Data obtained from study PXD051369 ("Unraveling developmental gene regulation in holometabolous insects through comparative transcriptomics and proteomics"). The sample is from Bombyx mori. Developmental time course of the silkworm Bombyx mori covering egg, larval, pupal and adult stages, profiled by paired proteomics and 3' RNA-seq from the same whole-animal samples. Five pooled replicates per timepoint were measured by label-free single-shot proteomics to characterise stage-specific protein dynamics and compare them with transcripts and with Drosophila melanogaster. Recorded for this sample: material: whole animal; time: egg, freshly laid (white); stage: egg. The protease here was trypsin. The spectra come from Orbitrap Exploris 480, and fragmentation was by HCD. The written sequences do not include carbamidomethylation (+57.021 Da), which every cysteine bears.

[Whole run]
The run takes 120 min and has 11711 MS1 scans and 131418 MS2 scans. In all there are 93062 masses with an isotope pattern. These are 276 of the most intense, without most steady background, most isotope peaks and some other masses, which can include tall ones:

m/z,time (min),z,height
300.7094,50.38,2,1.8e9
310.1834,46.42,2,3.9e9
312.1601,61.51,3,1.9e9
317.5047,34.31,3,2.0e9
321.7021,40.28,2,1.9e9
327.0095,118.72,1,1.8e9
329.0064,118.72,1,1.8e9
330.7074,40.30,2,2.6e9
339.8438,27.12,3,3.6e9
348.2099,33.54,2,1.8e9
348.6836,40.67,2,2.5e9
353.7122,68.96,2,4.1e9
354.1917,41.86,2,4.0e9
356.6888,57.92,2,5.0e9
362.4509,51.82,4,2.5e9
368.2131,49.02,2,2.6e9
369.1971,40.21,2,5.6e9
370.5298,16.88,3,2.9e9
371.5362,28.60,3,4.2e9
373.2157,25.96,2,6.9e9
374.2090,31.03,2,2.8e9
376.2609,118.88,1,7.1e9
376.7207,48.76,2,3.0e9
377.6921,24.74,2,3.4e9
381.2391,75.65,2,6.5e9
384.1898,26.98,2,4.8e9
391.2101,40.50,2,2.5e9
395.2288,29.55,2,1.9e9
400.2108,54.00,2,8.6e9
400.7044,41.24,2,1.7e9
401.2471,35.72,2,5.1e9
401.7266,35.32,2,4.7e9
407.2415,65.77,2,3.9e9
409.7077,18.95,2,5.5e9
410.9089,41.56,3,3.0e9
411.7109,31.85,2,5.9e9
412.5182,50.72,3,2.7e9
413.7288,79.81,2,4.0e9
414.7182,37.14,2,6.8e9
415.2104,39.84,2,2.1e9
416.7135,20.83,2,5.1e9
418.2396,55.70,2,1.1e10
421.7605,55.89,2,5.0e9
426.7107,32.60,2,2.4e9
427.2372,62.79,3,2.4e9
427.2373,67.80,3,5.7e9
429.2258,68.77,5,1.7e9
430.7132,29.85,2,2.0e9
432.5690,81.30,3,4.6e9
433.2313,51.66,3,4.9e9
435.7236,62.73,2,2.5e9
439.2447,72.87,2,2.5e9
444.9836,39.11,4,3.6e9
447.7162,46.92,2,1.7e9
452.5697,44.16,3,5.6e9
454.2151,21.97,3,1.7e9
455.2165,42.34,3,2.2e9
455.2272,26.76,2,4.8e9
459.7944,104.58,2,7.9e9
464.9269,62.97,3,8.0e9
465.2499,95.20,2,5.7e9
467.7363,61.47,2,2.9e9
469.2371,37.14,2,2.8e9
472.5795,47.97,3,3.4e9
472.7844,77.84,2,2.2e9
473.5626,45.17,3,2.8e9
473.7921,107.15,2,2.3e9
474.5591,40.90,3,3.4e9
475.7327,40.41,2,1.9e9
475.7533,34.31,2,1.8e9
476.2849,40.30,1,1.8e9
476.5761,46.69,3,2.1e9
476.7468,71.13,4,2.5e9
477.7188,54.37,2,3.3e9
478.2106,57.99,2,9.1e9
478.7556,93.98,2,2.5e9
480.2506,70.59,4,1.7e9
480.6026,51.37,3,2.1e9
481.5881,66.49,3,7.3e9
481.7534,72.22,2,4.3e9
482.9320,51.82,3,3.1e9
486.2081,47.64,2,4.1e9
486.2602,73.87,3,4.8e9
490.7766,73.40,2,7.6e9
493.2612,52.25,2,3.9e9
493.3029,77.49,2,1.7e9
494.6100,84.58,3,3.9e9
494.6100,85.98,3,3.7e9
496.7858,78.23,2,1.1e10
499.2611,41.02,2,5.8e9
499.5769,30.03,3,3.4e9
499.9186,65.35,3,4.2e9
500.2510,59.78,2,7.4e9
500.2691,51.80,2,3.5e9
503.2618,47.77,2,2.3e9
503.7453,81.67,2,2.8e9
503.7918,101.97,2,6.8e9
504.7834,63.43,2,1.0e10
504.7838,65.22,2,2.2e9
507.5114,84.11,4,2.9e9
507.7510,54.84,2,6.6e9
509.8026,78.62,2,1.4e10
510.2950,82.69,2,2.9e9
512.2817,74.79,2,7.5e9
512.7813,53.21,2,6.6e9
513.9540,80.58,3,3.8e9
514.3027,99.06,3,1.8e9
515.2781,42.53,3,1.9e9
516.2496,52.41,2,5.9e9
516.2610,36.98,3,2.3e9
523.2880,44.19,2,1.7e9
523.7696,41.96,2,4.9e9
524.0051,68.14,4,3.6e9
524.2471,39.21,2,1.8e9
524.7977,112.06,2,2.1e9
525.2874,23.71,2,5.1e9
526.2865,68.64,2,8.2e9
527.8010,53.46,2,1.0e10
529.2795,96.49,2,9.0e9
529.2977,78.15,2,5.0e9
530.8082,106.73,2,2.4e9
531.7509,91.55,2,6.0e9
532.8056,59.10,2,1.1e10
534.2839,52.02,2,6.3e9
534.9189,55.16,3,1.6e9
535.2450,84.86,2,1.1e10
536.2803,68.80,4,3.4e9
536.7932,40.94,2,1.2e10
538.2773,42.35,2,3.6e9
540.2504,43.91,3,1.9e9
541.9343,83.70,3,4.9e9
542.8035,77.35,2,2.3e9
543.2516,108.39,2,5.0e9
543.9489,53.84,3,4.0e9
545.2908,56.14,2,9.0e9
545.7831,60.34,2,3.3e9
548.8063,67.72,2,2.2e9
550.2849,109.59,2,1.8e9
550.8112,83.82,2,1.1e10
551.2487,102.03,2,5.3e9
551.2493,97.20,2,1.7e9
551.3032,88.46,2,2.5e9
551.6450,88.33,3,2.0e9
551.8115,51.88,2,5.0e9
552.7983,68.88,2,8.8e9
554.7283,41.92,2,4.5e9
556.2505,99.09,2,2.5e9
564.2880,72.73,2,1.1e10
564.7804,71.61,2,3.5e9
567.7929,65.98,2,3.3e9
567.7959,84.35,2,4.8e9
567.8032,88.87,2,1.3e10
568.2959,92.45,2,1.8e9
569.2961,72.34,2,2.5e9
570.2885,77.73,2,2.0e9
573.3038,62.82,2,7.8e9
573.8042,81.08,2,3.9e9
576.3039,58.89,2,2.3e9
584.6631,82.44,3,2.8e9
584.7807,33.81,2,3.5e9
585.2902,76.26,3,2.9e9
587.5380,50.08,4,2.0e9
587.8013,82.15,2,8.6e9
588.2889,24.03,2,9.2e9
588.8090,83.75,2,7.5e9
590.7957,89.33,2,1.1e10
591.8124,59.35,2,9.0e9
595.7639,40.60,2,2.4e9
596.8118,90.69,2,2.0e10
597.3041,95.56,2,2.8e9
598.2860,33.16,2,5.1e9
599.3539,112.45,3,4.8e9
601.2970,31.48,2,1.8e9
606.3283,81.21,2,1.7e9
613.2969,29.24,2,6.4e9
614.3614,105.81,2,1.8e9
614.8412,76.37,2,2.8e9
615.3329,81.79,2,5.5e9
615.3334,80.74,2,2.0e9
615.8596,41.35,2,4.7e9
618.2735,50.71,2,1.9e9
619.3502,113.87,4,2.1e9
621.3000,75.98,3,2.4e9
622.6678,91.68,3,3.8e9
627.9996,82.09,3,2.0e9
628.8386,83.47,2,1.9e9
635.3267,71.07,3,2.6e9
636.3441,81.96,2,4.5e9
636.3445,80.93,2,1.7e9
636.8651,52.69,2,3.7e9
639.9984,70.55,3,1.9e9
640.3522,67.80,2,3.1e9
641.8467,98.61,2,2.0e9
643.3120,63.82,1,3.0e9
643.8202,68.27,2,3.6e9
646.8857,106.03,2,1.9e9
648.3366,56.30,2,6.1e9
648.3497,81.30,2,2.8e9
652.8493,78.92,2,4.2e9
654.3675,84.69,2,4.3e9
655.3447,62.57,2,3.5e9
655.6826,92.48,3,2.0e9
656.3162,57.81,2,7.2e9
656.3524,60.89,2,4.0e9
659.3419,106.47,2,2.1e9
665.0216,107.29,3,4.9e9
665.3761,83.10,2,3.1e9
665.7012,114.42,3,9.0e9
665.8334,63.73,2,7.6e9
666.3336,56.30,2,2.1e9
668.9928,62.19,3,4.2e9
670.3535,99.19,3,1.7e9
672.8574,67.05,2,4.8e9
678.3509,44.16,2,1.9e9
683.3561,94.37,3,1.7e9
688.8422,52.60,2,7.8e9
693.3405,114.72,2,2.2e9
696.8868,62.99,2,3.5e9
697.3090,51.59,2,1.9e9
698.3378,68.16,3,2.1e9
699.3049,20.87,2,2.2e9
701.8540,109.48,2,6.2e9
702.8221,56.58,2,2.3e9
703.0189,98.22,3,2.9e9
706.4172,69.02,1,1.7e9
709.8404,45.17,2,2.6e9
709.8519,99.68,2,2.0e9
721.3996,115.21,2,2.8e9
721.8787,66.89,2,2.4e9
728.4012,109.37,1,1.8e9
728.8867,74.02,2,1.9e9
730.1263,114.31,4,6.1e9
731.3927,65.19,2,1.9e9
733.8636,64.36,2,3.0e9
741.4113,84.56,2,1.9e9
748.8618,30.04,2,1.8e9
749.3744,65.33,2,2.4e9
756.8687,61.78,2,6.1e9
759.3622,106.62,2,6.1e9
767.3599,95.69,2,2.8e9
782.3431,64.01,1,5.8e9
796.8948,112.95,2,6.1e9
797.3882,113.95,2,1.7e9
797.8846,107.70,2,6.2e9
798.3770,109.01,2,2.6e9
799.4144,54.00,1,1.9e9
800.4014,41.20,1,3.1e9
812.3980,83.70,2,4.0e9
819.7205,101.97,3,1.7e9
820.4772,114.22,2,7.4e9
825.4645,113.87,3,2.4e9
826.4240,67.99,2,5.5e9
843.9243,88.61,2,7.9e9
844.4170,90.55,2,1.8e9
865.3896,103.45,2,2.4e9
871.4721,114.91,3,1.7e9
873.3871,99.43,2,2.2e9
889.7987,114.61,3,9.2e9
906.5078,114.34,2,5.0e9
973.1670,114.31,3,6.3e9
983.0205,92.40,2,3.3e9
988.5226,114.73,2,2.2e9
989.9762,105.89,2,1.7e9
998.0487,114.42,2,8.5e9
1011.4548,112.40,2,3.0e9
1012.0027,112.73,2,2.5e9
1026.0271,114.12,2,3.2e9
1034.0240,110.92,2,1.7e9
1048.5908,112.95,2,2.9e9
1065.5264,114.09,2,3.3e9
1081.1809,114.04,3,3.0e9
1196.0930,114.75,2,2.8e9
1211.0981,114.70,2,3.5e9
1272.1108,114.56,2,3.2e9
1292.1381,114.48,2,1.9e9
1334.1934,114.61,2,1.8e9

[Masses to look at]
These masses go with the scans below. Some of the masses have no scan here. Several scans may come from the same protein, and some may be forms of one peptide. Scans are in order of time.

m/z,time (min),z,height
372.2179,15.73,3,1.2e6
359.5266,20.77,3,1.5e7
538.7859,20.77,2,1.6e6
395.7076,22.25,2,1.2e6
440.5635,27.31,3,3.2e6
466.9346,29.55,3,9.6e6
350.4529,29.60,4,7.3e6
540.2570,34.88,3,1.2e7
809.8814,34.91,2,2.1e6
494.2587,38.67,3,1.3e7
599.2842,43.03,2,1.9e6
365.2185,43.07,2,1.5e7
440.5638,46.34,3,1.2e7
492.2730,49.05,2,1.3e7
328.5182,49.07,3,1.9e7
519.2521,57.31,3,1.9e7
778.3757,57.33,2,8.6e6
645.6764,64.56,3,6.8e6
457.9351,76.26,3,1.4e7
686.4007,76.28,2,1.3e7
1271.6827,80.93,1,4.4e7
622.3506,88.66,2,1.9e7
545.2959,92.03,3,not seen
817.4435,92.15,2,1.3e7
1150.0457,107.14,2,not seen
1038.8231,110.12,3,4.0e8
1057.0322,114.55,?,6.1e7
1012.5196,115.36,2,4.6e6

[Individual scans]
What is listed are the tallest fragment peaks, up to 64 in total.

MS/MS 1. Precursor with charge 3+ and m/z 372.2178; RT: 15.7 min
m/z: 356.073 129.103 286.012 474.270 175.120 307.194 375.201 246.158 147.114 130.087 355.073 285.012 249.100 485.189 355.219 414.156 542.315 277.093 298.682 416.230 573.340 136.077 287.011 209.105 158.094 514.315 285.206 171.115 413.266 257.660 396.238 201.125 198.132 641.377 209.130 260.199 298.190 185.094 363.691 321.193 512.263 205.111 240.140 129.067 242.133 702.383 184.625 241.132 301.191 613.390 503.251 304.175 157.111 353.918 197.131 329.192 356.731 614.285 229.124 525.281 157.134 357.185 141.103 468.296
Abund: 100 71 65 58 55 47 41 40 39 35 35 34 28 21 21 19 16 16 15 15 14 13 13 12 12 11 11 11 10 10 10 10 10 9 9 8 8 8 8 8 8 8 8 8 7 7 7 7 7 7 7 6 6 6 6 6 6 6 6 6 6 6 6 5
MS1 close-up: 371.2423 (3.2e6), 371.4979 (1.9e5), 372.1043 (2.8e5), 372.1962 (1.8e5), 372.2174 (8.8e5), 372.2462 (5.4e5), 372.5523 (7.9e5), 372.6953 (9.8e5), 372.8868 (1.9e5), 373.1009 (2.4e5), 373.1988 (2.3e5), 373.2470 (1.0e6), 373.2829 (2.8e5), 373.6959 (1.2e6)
Interpretation: RKQEVVEAR, firm, 99%
Protein: UBX domain-containing protein (101739090, A0A8R1WNE8)
Ion assignments:
- 157.111: y1-H2O
- 158.094: y1-NH3
- 175.120: y1
- 198.132: b3-H2O^2
- 229.124: y4-NH3^2
- 246.158: y2
- 285.206: b2
- 321.193: b5^2
- 375.201: y3
- 396.238: b3-NH3
- 413.266: b3
- 474.270: y4
- 525.281: b4-NH3
- 573.340: y5
- 641.377: b5
- 702.383: y6

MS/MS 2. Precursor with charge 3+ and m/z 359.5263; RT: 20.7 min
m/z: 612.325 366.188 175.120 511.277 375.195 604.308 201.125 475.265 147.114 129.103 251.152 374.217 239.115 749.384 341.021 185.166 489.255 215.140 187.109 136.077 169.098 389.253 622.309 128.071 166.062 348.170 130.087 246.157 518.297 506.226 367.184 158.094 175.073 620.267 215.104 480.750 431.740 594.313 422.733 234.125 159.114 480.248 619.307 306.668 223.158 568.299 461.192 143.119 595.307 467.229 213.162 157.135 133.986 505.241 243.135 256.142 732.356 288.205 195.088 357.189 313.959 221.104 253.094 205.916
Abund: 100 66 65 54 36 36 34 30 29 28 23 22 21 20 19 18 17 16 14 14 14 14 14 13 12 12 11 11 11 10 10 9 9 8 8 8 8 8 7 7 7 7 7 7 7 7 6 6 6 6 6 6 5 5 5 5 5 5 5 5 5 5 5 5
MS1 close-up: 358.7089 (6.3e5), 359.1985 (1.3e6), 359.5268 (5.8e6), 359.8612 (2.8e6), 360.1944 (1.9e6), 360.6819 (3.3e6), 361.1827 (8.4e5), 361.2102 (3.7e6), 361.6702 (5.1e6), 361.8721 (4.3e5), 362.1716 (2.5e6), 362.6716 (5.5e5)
Interpretation: VDLHTHQAR, firm, 99%
Protein: Ribosome-binding protein 1 (A0A8R2DL96)
Ion assignments:
- 158.094: y1-NH3
- 175.120: y1
- 187.109: a2
- 215.104: b2
- 221.104: int HT-H2O
- 223.158: int LH-CO
- 239.115: int HT
- 246.157: y2
- 251.152: int LH
- 256.142: y4^2
- 306.668: y5^2
- 357.189: y3-NH3
- 366.188: y6-H2O^2
- 374.217: y3
- 375.195: y6^2
- 422.733: y7-H2O^2
- 431.740: y7^2
- 467.229: int DLHT
- 480.248: y8-H2O^2
- 480.750: y8-H2O^2+i
- 489.255: y8^2
- 511.277: y4
- 594.313: y5-H2O
- 612.325: y5
- 732.356: y6-NH3
- 749.384: y6

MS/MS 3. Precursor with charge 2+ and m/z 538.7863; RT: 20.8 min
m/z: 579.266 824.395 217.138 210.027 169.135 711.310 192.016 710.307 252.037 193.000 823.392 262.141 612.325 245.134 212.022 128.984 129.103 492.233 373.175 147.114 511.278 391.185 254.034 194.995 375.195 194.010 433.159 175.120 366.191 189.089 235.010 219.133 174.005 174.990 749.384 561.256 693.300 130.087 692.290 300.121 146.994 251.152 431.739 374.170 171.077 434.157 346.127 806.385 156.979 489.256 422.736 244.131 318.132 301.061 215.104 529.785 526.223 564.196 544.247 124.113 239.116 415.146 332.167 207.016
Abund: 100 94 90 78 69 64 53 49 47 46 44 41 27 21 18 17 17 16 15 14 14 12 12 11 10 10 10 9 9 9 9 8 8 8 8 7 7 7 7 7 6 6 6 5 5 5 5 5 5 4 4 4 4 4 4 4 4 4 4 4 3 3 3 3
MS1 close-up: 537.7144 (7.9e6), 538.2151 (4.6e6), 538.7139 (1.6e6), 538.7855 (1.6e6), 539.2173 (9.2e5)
The same neutral mass as scan 2, in a different charge state and at about the same time. Recurring here: scan 2's b2, y1, y4, y5, y6, y6^2, y7^2 and y8^2.
Interpretation: VDLHTHQAR, good, 90%
Protein: Ribosome-binding protein 1 (A0A8R2DL96)
Ion assignments:
- 175.120: y1
- 215.104: b2
- 366.191: y6-H2O^2
- 375.195: y6^2
- 422.736: y7-H2O^2
- 431.739: y7^2
- 489.256: y8^2
- 511.278: y4
- 529.785: prec-H2O^2
- 612.325: y5
- 749.384: y6

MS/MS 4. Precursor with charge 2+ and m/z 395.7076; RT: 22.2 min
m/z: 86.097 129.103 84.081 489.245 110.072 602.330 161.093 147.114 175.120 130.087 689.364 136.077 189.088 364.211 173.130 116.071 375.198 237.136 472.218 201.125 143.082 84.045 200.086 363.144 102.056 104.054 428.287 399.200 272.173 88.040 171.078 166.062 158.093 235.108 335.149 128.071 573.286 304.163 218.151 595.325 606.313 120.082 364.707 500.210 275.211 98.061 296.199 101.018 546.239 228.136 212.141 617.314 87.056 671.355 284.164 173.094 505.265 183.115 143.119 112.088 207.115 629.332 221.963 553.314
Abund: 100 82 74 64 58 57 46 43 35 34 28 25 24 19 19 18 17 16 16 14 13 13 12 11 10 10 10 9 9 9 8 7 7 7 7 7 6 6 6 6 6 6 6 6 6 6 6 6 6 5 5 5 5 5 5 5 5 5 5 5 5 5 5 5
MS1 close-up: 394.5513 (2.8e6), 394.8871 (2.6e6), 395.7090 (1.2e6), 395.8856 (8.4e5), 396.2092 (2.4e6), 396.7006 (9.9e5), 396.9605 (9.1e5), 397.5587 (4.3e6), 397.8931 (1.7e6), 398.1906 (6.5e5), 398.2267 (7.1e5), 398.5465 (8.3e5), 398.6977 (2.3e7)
Interpretation: TSLNAER, firm, 99%
Protein: Ribosome-binding protein 1 (A0A8R2DL96)
Ion assignments:
- 84.045: imm. E-H2O
- 86.097: imm. L/I
- 87.056: imm. N
- 102.056: imm. E
- 112.088: imm. R-NH3
- 158.093: y1-NH3
- 161.093: a2
- 171.078: b2-H2O
- 175.120: y1
- 189.088: b2
- 284.164: b3-H2O
- 304.163: y2
- 375.198: y3
- 472.218: y4-NH3
- 489.245: y4
- 602.330: y5
- 671.355: y6-H2O
- 689.364: y6

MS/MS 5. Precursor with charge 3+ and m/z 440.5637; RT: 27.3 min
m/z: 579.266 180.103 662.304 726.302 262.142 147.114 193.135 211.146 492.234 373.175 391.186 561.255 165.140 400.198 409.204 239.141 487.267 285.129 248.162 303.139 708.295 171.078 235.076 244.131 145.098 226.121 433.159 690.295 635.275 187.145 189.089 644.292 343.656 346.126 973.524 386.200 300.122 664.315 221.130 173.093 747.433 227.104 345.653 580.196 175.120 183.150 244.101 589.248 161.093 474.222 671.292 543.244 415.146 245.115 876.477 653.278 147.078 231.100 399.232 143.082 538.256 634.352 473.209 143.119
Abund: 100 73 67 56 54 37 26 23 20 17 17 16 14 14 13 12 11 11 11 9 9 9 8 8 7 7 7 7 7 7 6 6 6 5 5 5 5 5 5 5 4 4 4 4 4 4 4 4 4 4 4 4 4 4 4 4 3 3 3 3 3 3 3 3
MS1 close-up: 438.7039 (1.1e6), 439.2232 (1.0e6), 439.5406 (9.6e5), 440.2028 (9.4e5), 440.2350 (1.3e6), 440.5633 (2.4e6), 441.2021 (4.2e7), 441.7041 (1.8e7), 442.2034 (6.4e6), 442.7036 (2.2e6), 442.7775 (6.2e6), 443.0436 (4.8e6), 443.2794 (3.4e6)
Interpretation: ATSSPELKEETK, firm, 99%
Protein: Ribosome-binding protein 1 (A0A8R2DL96)
Ion assignments:
- 145.098: a2
- 147.114: y1
- 173.093: b2
- 180.103: y3-H2O^2
- 245.115: y4-NH3^2
- 248.162: y2
- 373.175: int TSSP
- 487.267: y8^2
- 634.352: y5
- 747.433: y6
- 876.477: y7
- 973.524: y8

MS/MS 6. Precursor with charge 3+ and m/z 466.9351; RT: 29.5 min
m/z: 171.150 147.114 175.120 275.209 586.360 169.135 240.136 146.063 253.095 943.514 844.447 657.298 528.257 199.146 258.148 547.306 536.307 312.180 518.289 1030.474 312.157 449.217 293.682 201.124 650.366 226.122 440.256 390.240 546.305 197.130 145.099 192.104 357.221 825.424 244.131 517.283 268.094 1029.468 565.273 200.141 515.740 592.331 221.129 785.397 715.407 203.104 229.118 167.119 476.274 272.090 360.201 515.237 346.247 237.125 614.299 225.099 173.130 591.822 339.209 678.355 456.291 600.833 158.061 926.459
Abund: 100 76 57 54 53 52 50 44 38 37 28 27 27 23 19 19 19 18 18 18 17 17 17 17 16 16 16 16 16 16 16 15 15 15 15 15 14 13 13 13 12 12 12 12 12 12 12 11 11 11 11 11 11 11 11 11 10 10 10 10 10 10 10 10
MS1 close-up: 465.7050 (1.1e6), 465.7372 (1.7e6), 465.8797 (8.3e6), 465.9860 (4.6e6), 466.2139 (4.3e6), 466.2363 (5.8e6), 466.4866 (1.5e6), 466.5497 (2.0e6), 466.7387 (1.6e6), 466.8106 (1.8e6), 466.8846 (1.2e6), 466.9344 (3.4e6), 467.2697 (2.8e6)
Interpretation: VVEKVEEPVDKK, firm, 99%
Protein: Ribosome-binding protein 1 (A0A8R2DL96)
Ion assignments:
- 147.114: y1
- 171.150: a2
- 199.146: b2
- 275.209: y2
- 293.682: y5^2
- 312.157: int PVD
- 390.240: y3
- 440.256: int PVDK
- 456.291: b4
- 536.307: y9^2
- 586.360: y5
- 591.822: y10-H2O^2
- 600.833: y10^2
- 650.366: y11^2
- 715.407: y6
- 844.447: y7
- 943.514: y8

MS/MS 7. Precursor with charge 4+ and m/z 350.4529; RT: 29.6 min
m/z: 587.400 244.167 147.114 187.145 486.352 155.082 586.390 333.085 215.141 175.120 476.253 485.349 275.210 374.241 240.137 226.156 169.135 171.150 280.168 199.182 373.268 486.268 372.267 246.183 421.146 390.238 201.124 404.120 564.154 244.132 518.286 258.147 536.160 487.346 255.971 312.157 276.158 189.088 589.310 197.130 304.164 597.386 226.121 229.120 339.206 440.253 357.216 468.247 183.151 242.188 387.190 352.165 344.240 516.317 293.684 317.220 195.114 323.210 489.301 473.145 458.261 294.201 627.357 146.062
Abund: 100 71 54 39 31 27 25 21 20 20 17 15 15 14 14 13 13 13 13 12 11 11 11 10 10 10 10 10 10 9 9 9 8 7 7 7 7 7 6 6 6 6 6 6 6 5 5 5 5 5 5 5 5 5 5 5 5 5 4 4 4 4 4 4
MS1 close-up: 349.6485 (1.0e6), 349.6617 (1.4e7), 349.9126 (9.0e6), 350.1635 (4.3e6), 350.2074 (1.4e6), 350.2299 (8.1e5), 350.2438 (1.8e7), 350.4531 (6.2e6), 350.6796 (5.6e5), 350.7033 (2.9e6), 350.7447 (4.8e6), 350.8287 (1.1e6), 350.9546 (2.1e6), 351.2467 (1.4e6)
Same neutral mass as scan 6, in a different charge state and at about the same time. Recurring here: scan 6's y1, y2, y3 and y5^2.
Interpretation: VVEKVEEPVDKK, good, 90%
Protein: Ribosome-binding protein 1 (A0A8R2DL96)
Ion assignments:
- 147.114: y1
- 171.150: a2
- 275.210: y2
- 293.684: y5^2
- 390.238: y3

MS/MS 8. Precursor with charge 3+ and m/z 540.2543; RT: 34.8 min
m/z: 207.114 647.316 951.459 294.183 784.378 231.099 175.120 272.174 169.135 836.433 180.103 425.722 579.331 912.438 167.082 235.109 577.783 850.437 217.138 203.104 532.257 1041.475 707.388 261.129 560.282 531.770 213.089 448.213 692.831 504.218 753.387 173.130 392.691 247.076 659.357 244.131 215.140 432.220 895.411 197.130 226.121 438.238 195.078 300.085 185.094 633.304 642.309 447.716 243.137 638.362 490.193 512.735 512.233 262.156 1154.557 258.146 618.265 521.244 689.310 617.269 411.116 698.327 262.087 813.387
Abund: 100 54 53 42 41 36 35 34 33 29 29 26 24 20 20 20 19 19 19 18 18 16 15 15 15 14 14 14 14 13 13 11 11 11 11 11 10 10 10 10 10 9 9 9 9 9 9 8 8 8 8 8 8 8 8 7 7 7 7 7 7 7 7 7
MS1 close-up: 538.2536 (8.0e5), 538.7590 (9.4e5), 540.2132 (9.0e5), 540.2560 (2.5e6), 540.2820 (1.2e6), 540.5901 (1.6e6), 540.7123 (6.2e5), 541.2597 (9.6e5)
Interpretation: AYTELEQHSQQER, firm, 99%
Protein: Ribosome-binding protein 1 (A0A8R2DL96)
Ion assignments:
- 175.120: y1
- 207.114: a2
- 235.109: b2
- 392.691: y6^2
- 432.220: y3
- 447.716: y7-H2O^2
- 448.213: y7-NH3^2
- 512.233: y8-H2O^2
- 512.735: y8-NH3^2
- 521.244: y8^2
- 560.282: y4
- 577.783: y9^2
- 633.304: y10-H2O^2
- 642.309: y10^2
- 647.316: y5
- 689.310: b6-H2O
- 692.831: y11^2
- 784.378: y6
- 895.411: y7-NH3
- 912.438: y7
- 1041.475: y8
- 1154.557: y9
Likely co-fragmented peptide: KDEQGFISR/2 at m/z 540.28, with b2 244.131, y5 579.331, y6 707.388, y7 836.433, y8 951.459

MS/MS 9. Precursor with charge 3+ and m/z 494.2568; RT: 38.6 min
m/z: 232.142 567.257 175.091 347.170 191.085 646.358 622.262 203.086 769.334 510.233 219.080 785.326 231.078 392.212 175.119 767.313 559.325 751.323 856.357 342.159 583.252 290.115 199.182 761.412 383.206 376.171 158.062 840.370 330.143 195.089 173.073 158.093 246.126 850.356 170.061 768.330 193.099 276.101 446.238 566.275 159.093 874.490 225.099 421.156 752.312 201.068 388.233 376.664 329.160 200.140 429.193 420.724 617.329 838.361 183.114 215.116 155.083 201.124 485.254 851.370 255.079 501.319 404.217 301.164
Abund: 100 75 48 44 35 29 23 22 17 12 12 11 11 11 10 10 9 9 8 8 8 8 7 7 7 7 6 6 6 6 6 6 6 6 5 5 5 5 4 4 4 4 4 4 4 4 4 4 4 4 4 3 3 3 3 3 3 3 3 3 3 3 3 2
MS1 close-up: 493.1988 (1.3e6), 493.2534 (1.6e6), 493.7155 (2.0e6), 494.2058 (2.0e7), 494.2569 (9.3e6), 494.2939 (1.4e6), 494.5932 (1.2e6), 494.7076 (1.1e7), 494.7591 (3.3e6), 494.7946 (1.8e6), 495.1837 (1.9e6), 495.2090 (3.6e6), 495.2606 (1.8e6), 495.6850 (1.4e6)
Interpretation: QVVSENEGHLAAAR, tentative, 60%
Protein: UBX domain-containing protein (101739090, A0A8R1WNE8), if the peptide is right
Ion assignments:
- 158.093: y1-NH3
- 175.119: y1
- 200.140: a2
- 388.233: y4
- 404.217: y8-NH3^2
- 501.319: y5
- 769.334: b7-NH3

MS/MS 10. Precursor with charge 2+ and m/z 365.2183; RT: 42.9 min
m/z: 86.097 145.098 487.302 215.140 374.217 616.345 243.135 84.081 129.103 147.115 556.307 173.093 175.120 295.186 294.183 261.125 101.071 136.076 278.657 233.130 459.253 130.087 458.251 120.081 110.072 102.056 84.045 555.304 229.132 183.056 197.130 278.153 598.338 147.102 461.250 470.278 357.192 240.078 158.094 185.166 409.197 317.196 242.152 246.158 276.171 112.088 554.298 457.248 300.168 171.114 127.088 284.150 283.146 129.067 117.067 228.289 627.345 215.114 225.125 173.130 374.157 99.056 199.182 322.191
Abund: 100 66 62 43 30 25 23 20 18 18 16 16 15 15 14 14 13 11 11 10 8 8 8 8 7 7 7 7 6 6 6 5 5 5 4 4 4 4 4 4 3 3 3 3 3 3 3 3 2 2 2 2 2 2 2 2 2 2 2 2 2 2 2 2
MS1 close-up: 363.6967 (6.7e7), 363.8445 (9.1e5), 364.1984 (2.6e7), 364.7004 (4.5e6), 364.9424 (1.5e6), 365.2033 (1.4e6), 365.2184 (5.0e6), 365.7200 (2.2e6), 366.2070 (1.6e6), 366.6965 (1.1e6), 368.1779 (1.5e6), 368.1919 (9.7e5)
Interpretation: LELGAAR, firm, 99%
Protein: Ribosome-binding protein 1 (A0A8R2DL96)
Ion assignments:
- 84.045: imm. E-H2O
- 86.097: imm. L/I
- 101.071: int GA-CO
- 102.056: imm. E
- 112.088: imm. R-NH3
- 129.067: int GA
- 158.094: y1-NH3
- 171.114: int LG
- 175.120: y1
- 215.140: a2
- 225.125: b2-H2O
- 229.132: y2-NH3
- 242.152: int LGA
- 243.135: b2
- 246.158: y2
- 300.168: y3-NH3
- 317.196: y3
- 357.192: y4-NH3
- 374.217: y4
- 470.278: y5-NH3
- 487.302: y5
- 598.338: y6-H2O
- 616.345: y6

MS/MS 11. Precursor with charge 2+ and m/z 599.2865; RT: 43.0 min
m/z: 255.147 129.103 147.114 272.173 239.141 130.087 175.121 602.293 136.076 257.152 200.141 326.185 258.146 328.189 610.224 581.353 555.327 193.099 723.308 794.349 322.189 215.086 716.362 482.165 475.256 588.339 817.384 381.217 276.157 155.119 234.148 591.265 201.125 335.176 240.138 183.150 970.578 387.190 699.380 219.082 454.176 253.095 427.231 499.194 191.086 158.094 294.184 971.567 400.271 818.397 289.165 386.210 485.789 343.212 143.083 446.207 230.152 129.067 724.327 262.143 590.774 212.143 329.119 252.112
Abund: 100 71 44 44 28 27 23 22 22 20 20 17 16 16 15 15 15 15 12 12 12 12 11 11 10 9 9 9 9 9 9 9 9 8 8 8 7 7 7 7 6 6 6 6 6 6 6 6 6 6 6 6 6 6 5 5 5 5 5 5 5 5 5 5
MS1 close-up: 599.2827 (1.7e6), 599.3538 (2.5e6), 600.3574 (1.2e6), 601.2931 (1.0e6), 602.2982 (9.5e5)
Interpretation: DDNHQLAQEK, good, 90%
Protein: Ribosome-binding protein 1 (A0A8R2DL96)
Ion assignments:
- 129.103: y1-H2O
- 130.087: y1-NH3
- 147.114: y1
- 258.146: y2-H2O
- 276.157: y2
- 386.210: y3-H2O
- 387.190: y3-NH3
- 427.231: y7^2
- 475.256: y4
- 482.165: b4
- 588.339: y5
- 590.774: prec-NH3^2
- 610.224: b5
- 723.308: b6
- 794.349: b7

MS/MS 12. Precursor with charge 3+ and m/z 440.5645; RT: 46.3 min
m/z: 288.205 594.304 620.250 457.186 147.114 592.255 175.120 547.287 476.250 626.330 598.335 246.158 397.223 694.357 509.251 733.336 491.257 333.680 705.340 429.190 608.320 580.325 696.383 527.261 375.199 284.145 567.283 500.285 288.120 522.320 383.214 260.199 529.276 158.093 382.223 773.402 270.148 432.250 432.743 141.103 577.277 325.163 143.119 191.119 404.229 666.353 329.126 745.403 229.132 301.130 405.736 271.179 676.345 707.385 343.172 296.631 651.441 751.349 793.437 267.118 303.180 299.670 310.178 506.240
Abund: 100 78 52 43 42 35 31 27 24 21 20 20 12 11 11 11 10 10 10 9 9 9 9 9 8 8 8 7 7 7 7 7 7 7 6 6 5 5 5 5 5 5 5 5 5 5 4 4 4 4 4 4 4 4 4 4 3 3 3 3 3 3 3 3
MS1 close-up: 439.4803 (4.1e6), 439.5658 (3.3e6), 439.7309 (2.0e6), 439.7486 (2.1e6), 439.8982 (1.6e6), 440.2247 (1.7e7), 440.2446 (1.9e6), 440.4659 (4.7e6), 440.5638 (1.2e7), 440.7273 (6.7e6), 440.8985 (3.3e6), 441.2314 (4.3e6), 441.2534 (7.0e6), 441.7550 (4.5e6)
Interpretation: EGRPSVFATEAR, firm, 99%
Protein: UBX domain-containing protein (101739090, A0A8R1WNE8)
Ion assignments:
- 158.093: y1-NH3
- 175.120: y1
- 229.132: y2-NH3
- 246.158: y2
- 325.163: b3-H2O
- 343.172: b3
- 375.199: y3
- 476.250: y4
- 509.251: b5-H2O
- 527.261: b5
- 529.276: y5-H2O
- 547.287: y5
- 598.335: a6
- 608.320: b6-H2O
- 626.330: b6
- 676.345: y6-H2O
- 694.357: y6
- 745.403: a7
- 773.402: b7

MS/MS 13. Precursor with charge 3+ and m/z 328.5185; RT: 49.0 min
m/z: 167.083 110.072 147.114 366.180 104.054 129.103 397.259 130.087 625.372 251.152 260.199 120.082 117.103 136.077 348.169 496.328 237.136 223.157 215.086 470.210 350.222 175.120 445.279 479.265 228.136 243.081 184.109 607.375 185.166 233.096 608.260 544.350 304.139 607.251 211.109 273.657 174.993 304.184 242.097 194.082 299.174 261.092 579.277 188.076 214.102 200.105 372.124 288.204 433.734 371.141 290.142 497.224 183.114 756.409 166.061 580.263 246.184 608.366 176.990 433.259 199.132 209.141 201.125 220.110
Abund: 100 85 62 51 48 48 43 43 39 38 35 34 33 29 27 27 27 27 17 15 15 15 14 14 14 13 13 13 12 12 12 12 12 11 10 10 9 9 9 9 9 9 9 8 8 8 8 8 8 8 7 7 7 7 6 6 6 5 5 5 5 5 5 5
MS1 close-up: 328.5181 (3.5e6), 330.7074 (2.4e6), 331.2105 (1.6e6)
Interpretation: VQMEVHIK, firm, 99%
Protein: Ribosome-binding protein 1 (A0A8R2DL96)
Ion assignments:
- 104.054: imm. M
- 110.072: imm. H
- 129.103: y1-H2O
- 130.087: y1-NH3
- 147.114: y1
- 199.132: y3^2
- 211.109: b2-NH3
- 228.136: b2
- 260.199: y2
- 304.184: y5-H2O^2
- 348.169: int EVH-H2O
- 350.222: int VHI
- 366.180: int EVH
- 397.259: y3
- 433.734: y7-H2O^2
- 470.210: b4-H2O
- 479.265: int EVHI
- 496.328: y4
- 497.224: int MEVH
- 625.372: y5
- 756.409: y6

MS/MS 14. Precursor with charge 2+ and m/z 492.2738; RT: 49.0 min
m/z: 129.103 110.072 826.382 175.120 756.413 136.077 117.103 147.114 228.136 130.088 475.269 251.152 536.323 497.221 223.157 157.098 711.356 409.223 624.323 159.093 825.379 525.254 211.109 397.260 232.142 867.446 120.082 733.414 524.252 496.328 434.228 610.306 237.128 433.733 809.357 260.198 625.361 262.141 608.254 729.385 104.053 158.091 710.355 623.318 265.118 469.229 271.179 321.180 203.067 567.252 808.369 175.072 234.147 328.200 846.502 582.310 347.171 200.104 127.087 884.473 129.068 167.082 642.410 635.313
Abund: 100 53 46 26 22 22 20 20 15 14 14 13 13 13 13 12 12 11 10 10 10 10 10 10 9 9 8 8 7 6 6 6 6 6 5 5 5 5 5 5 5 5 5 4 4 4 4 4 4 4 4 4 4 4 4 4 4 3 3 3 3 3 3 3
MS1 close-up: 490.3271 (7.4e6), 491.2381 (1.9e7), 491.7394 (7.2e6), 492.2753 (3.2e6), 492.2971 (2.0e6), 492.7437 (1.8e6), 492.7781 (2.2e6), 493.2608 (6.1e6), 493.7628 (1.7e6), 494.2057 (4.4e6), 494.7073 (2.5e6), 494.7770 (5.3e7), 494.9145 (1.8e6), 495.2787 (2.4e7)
The same neutral mass as scan 13, at another charge and at about the same time. Recurring here: that scan's b2, y1, y2, y3, y4 and y6.
Interpretation: VQMEVHIK, firm, 99%
Protein: Ribosome-binding protein 1 (A0A8R2DL96)
Ion assignments:
- 104.053: imm. M
- 110.072: imm. H
- 129.103: y1-H2O
- 130.088: y1-NH3
- 147.114: y1
- 211.109: b2-NH3
- 228.136: b2
- 260.198: y2
- 397.260: y3
- 433.733: y7-H2O^2
- 434.228: y7-NH3^2
- 496.328: y4
- 497.221: int MEVH
- 756.413: y6
- 867.446: y7-NH3
- 884.473: y7

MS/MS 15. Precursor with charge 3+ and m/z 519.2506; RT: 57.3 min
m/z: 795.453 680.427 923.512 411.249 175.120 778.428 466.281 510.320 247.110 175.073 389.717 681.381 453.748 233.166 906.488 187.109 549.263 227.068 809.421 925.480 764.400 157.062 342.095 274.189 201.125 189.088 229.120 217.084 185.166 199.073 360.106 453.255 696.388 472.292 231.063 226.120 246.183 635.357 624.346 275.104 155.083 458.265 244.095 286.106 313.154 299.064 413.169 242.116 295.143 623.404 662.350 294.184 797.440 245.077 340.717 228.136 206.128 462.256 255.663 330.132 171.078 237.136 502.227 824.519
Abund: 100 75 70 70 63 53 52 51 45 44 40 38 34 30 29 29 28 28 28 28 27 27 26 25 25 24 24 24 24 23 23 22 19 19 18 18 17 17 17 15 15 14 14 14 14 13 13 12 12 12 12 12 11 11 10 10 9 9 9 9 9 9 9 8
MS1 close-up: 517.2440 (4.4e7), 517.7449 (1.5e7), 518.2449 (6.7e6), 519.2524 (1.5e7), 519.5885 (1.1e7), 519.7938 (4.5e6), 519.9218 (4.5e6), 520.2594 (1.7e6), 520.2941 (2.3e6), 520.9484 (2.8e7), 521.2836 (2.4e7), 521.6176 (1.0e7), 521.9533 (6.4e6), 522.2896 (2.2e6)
Interpretation: SSEDDVQDGLVHVR, firm, 99%
Protein: Eukaryotic translation initiation factor eIF1 (sui1, Q6TAC3)
Ion assignments:
- 157.062: b2-H2O
- 175.073: b2
- 175.120: y1
- 189.088: int SE-CO
- 199.073: int SE-H2O
- 206.128: y3^2
- 217.084: int SE
- 227.068: int ED-H2O
- 228.136: int VQ
- 231.063: int DD
- 237.136: int VH
- 244.095: int QD
- 245.077: int ED
- 255.663: y4^2
- 274.189: y2
- 286.106: b3-H2O
- 330.132: int DDV
- 340.717: y6^2
- 342.095: int EDD-H2O
- 360.106: int EDD
- 389.717: y7-NH3^2
- 411.249: y3
- 453.255: y8-H2O^2
- 453.748: y8-NH3^2
- 462.256: y8^2
- 510.320: y4
- 623.404: y5
- 680.427: y6
- 778.428: y7-NH3
- 795.453: y7
- 906.488: y8-NH3
- 923.512: y8

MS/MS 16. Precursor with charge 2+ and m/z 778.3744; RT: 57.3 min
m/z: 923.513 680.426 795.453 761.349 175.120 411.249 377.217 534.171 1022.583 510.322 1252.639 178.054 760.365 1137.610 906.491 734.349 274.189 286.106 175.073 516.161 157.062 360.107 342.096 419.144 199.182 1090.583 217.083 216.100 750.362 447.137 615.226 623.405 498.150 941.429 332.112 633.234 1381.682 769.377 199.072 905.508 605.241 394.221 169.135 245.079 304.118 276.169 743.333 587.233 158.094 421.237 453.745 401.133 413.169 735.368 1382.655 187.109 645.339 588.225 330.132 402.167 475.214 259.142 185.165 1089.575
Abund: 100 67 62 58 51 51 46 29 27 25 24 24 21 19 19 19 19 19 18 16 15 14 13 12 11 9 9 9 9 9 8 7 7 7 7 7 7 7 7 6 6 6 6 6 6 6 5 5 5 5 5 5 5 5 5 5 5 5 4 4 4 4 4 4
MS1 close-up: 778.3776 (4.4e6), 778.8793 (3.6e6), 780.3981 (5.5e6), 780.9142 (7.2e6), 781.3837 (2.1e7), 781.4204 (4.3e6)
Same neutral mass as scan 15, at another charge and at about the same time. Shared peaks include scan 15's y1, y2, y3, y4, y5, y6, y7 and y8.
Interpretation: SSEDDVQDGLVHVR, firm, 99%
Protein: Eukaryotic translation initiation factor eIF1 (sui1, Q6TAC3)
Ion assignments:
- 157.062: b2-H2O
- 158.094: y1-NH3
- 175.073: b2
- 175.120: y1
- 199.072: int SE-H2O
- 217.083: int SE
- 245.079: int ED
- 274.189: y2
- 286.106: b3-H2O
- 304.118: b3
- 330.132: int DDV
- 332.112: int SED
- 342.096: int EDD-H2O
- 360.107: int EDD
- 394.221: y3-NH3
- 401.133: b4-H2O
- 411.249: y3
- 419.144: b4
- 447.137: int SEDD
- 453.745: y8-NH3^2
- 510.322: y4
- 516.161: b5-H2O
- 534.171: b5
- 615.226: b6-H2O
- 623.405: y5
- 680.426: y6
- 769.377: prec-H2O^2
- 795.453: y7
- 905.508: y8-H2O
- 906.491: y8-NH3
- 923.513: y8
- 1022.583: y9
- 1137.610: y10
- 1252.639: y11
- 1381.682: y12

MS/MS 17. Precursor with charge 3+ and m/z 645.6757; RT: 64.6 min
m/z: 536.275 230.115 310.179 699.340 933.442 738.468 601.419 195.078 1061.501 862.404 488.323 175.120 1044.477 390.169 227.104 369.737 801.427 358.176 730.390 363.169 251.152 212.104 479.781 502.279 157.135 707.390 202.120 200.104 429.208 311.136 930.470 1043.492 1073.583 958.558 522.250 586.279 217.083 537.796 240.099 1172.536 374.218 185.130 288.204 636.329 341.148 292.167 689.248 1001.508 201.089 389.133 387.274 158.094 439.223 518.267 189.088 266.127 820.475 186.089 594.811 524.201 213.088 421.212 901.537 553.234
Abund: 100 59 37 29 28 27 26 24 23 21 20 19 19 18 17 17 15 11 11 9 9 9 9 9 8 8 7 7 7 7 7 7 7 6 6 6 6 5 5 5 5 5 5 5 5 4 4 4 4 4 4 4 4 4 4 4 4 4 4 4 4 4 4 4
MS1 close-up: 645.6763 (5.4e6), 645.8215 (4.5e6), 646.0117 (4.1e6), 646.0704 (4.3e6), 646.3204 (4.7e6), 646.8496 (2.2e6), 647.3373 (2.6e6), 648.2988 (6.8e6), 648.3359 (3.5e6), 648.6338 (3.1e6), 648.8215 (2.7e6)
Interpretation: LHLQSQLNAEAEVQAQR, good, 90%
Protein: Ribosome-binding protein 1 (A0A8R2DL96)
Ion assignments:
- 158.094: y1-NH3
- 175.120: y1
- 251.152: b2
- 374.218: y3
- 502.279: y4
- 594.811: b11-NH3^2
- 707.390: b6
- 730.390: y6
- 801.427: y7
- 820.475: b7
- 930.470: y8
- 1001.508: y9

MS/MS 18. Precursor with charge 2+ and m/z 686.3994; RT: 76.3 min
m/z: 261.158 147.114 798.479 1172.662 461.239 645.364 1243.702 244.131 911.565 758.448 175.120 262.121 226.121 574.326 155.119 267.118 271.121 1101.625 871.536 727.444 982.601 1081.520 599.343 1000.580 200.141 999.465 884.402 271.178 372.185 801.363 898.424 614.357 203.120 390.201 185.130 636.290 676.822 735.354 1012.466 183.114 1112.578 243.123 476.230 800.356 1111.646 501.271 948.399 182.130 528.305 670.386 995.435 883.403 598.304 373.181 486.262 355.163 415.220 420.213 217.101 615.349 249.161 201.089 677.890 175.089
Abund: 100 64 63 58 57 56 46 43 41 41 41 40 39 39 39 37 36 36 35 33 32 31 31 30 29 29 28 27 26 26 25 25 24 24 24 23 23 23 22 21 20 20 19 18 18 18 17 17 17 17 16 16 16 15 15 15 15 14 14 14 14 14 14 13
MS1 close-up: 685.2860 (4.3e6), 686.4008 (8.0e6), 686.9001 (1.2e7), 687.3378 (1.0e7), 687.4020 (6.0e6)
Interpretation: KAATELLALAENK, firm, 99%
Protein: Ribosome-binding protein 1 (A0A8R2DL96)
Ion assignments:
- 147.114: y1
- 182.130: b2-H2O
- 183.114: b2-NH3
- 185.130: int LA
- 200.141: b2
- 201.089: int AE
- 244.131: y2-NH3
- 261.158: y2
- 271.178: b3
- 390.201: y3
- 415.220: int ATEL
- 461.239: y4
- 501.271: b5
- 574.326: y5
- 614.357: b6
- 645.364: y6
- 677.890: prec-NH3^2
- 727.444: b7
- 758.448: y7
- 798.479: b8
- 871.536: y8
- 911.565: b9
- 982.601: b10
- 1000.580: y9
- 1101.625: y10
- 1111.646: b11
- 1172.662: y11
- 1243.702: y12

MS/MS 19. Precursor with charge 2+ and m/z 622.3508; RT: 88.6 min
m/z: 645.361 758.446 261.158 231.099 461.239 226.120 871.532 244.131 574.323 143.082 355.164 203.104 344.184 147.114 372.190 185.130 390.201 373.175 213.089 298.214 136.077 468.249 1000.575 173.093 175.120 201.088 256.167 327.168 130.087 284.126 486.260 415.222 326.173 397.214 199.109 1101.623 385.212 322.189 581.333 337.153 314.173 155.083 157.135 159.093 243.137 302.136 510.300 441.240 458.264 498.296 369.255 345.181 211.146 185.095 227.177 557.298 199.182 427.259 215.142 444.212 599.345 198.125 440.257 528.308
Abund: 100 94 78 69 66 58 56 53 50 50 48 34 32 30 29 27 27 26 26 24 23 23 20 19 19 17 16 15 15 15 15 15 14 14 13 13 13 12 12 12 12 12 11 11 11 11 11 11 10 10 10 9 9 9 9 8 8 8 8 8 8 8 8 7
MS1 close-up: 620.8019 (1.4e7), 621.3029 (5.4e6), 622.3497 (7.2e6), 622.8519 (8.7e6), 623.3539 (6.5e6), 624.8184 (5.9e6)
Relative to scan 18, the neutral mass is about 128.10 Da lighter. Recurring here: that scan's y3, y4, y5, y6, y7, y8, y9 and y10. Shifted by that mass: scan 18's b3 to 143.082 (b2 here), b5 to 373.175 (b4 here), b6 to 486.260 (b5 here), b7 to 599.345 (b6 here).
Interpretation: AATELLALAENK, firm, 99%
Protein: Ribosome-binding protein 1 (A0A8R2DL96)
Ion assignments:
- 130.087: y1-NH3
- 143.082: b2
- 147.114: y1
- 155.083: int AT-H2O
- 157.135: int LA-CO
- 173.093: int AT
- 185.130: int LA
- 199.182: int LL-CO
- 201.088: int AE
- 203.104: int TE-CO
- 213.089: int TE-H2O
- 215.142: int EL-CO
- 226.120: b3-H2O
- 227.177: int LL
- 231.099: int TE
- 243.137: int EL
- 244.131: b3
- 256.167: int ALA
- 261.158: y2
- 284.126: int ATE-H2O
- 298.214: int LLA
- 302.136: int ATE
- 314.173: int LAE
- 326.173: int TEL-H2O
- 344.184: int TEL
- 345.181: a4
- 355.164: b4-H2O
- 369.255: int LALA
- 372.190: y3-H2O
- 373.175: b4
- 385.212: int ALAE
- 390.201: y3
- 415.222: int ATEL
- 427.259: y8-H2O^2
- 444.212: y4-NH3
- 458.264: a5
- 461.239: y4
- 468.249: b5-H2O
- 486.260: b5
- 557.298: y5-NH3
- 574.323: y5
- 581.333: b6-H2O
- 599.345: b6
- 645.361: y6
- 758.446: y7
- 871.532: y8
- 1000.575: y9
- 1101.623: y10

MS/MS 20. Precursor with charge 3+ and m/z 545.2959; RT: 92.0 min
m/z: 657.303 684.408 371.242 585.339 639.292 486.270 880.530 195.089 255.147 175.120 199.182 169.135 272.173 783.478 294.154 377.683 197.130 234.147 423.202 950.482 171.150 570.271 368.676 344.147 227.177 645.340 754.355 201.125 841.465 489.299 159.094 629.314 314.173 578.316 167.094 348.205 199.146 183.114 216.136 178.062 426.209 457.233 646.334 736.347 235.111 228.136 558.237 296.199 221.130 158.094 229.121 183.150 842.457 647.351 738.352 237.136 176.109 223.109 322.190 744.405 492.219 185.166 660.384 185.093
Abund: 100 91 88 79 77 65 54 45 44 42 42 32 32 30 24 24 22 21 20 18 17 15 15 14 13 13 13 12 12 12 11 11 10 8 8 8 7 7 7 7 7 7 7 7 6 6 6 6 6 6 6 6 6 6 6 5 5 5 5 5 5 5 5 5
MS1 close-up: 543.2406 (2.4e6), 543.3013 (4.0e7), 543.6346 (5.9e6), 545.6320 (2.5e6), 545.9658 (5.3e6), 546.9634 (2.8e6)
Interpretation: GHVEFSPPVVVDVPR, firm, 99%
Protein: Ribosome-binding protein 1 (A0A8R2DL96)
Ion assignments:
- 158.094: y1-NH3
- 167.094: a2
- 169.135: int PV-CO
- 171.150: int VV-CO
- 175.120: y1
- 185.093: int SP
- 195.089: b2
- 197.130: int PV
- 199.146: int VV
- 201.125: int VE-CO
- 229.121: int VE
- 235.111: int FS
- 237.136: int HV
- 255.147: y2-NH3
- 272.173: y2
- 294.154: b3
- 296.199: int PVV
- 314.173: int VVD
- 368.676: b7-H2O^2
- 371.242: y3
- 377.683: b7^2
- 423.202: b4
- 426.209: b8^2
- 486.270: y4
- 489.299: y9^2
- 570.271: b5
- 585.339: y5
- 639.292: b6-H2O
- 657.303: b6
- 684.408: y6
- 736.347: b7-H2O
- 754.355: b7
- 783.478: y7
- 880.530: y8
- 950.482: b9

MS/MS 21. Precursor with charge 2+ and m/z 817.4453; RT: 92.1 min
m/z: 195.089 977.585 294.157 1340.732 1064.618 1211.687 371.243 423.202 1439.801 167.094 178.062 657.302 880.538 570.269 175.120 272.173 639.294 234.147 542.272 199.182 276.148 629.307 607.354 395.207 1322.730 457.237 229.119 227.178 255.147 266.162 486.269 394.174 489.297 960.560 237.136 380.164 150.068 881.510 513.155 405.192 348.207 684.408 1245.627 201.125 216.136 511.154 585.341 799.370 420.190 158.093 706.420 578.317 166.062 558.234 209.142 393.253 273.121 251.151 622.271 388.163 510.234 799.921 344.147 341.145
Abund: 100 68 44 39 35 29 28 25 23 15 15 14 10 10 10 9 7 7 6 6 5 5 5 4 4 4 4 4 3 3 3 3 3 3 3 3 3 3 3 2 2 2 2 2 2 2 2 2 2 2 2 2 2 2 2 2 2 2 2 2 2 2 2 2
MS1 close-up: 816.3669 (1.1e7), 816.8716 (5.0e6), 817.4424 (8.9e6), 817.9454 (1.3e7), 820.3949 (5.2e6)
The same neutral mass as scan 20, in a different charge state and at about the same time. Shared peaks include scan 20's y1, y2, y3, y4, y5, y6, y8 and y9^2.
Interpretation: GHVEFSPPVVVDVPR, firm, 99%
Protein: Ribosome-binding protein 1 (A0A8R2DL96)
Ion assignments:
- 158.093: y1-NH3
- 167.094: a2
- 175.120: y1
- 195.089: b2
- 201.125: int VE-CO
- 209.142: int HV-CO
- 229.119: int VE
- 237.136: int HV
- 255.147: y2-NH3
- 266.162: a3
- 272.173: y2
- 276.148: b3-H2O
- 294.157: b3
- 371.243: y3
- 393.253: int PPVV
- 395.207: a4
- 405.192: b4-H2O
- 423.202: b4
- 486.269: y4
- 489.297: y9^2
- 542.272: a5
- 570.269: b5
- 585.341: y5
- 607.354: int PPVVVD
- 629.307: a6
- 639.294: b6-H2O
- 657.302: b6
- 684.408: y6
- 880.538: y8
- 960.560: y9-NH3
- 977.585: y9
- 1064.618: y10
- 1211.687: y11
- 1245.627: b12-H2O
- 1322.730: y12-H2O
- 1340.732: y12
- 1439.801: y13

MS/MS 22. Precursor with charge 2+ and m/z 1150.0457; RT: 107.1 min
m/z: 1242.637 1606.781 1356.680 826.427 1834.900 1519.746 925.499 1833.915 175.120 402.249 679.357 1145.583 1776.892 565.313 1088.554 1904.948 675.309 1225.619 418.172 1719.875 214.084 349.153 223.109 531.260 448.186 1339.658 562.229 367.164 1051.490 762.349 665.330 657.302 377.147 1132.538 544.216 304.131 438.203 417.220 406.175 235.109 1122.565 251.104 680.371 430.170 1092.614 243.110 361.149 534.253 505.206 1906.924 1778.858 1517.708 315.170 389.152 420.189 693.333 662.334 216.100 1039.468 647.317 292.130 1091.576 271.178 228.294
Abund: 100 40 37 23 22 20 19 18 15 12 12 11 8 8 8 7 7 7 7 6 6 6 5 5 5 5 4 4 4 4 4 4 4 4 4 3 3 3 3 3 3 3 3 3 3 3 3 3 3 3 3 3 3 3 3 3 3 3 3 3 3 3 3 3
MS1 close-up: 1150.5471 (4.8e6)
Interpretation: GSSYAGGLSYNPGYVFNYGGLR, firm, 99%
Protein: Chorion early B (BmCho-71, A0A0K2S323)
Ion assignments:
- 175.120: y1
- 214.084: b3-H2O
- 223.109: int SY-CO
- 235.109: int YA
- 251.104: int SY
- 271.178: y2-NH3
- 292.130: int YAG
- 315.170: int GGLS
- 349.153: int YAGG
- 377.147: b4-H2O
- 402.249: y4
- 417.220: int PGYV
- 448.186: b5-H2O
- 505.206: b6-H2O
- 562.229: b7-H2O
- 565.313: y5
- 662.334: y6-NH3
- 665.330: a8
- 675.309: b8-H2O
- 679.357: y6
- 693.333: b8
- 762.349: b9-H2O
- 826.427: y7
- 925.499: y8
- 1088.554: y9
- 1145.583: y10
- 1225.619: y11-NH3
- 1242.637: y11
- 1339.658: y12-NH3
- 1356.680: y12
- 1519.746: y13
- 1606.781: y14
- 1719.875: y15
- 1776.892: y16
- 1833.915: y17
- 1904.948: y18

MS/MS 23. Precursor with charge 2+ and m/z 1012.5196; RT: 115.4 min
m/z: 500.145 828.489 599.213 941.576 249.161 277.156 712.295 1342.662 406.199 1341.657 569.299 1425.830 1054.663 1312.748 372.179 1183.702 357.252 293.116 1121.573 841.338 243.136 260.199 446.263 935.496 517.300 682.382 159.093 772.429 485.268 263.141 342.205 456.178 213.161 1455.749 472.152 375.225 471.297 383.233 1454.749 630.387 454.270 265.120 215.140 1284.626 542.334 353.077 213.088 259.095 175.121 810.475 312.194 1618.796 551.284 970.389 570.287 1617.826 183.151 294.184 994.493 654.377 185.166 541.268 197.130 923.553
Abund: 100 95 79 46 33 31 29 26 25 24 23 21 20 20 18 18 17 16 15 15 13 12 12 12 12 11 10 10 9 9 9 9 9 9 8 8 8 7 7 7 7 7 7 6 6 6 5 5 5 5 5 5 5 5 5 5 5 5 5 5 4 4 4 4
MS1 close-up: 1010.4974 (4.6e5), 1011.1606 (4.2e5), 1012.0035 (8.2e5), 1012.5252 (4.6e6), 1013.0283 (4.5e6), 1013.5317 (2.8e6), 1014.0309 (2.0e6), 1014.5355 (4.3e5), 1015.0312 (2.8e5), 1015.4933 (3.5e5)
Interpretation: not identified

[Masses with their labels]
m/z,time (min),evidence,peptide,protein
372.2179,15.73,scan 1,RKQEVVEAR,UBX domain-containing protein (A0A8R1WNE8)
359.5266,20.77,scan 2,VDLHTHQAR,Ribosome-binding protein 1 (A0A8R2DL96)
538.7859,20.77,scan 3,VDLHTHQAR,Ribosome-binding protein 1 (A0A8R2DL96)
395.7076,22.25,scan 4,TSLNAER,Ribosome-binding protein 1 (A0A8R2DL96)
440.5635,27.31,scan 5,ATSSPELKEETK,Ribosome-binding protein 1 (A0A8R2DL96)
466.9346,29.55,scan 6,VVEKVEEPVDKK,Ribosome-binding protein 1 (A0A8R2DL96)
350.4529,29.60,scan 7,VVEKVEEPVDKK,Ribosome-binding protein 1 (A0A8R2DL96)
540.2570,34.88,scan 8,AYTELEQHSQQER,Ribosome-binding protein 1 (A0A8R2DL96)
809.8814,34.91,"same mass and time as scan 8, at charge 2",AYTELEQHSQQER,Ribosome-binding protein 1 (A0A8R2DL96)
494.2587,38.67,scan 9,QVVSENEGHLAAAR (uncertain),"UBX domain-containing protein (A0A8R1WNE8), if the peptide is right"
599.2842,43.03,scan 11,DDNHQLAQEK,Ribosome-binding protein 1 (A0A8R2DL96)
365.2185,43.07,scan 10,LELGAAR,Ribosome-binding protein 1 (A0A8R2DL96)
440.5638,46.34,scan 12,EGRPSVFATEAR,UBX domain-containing protein (A0A8R1WNE8)
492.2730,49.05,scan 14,VQMEVHIK,Ribosome-binding protein 1 (A0A8R2DL96)
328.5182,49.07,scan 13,VQMEVHIK,Ribosome-binding protein 1 (A0A8R2DL96)
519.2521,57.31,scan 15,SSEDDVQDGLVHVR,sui1
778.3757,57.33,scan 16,SSEDDVQDGLVHVR,sui1
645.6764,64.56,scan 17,LHLQSQLNAEAEVQAQR,Ribosome-binding protein 1 (A0A8R2DL96)
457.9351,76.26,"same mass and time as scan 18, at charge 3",KAATELLALAENK,Ribosome-binding protein 1 (A0A8R2DL96)
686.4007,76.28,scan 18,KAATELLALAENK,Ribosome-binding protein 1 (A0A8R2DL96)
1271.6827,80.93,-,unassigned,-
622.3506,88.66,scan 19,AATELLALAENK,Ribosome-binding protein 1 (A0A8R2DL96)
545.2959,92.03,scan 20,GHVEFSPPVVVDVPR,Ribosome-binding protein 1 (A0A8R2DL96)
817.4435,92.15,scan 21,GHVEFSPPVVVDVPR,Ribosome-binding protein 1 (A0A8R2DL96)
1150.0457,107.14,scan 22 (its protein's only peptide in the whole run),GSSYAGGLSYNPGYVFNYGGLR,BmCho-71 (rests on one peptide)
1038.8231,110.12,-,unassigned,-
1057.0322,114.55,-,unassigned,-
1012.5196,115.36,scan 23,unassigned,-

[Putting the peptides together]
- Scans 1 and 12: 2 peptides of UBX domain-containing protein (101739090, A0A8R1WNE8). These scans cover residues 56-67 and 335-343 of its 436 residues. Scan 9 may belong here too.
- Scans 2, 3, 4, 5, 6, 7, 8, 10, 11, 13, 14, 17, 18, 19, 20 and 21: 12 peptides of Ribosome-binding protein 1 (A0A8R2DL96). These scans cover residues 42-54, 105-119, 188-199, 216-227, 397-403, 429-437, 443-477, 509-515 and 538-550 of its 913 residues.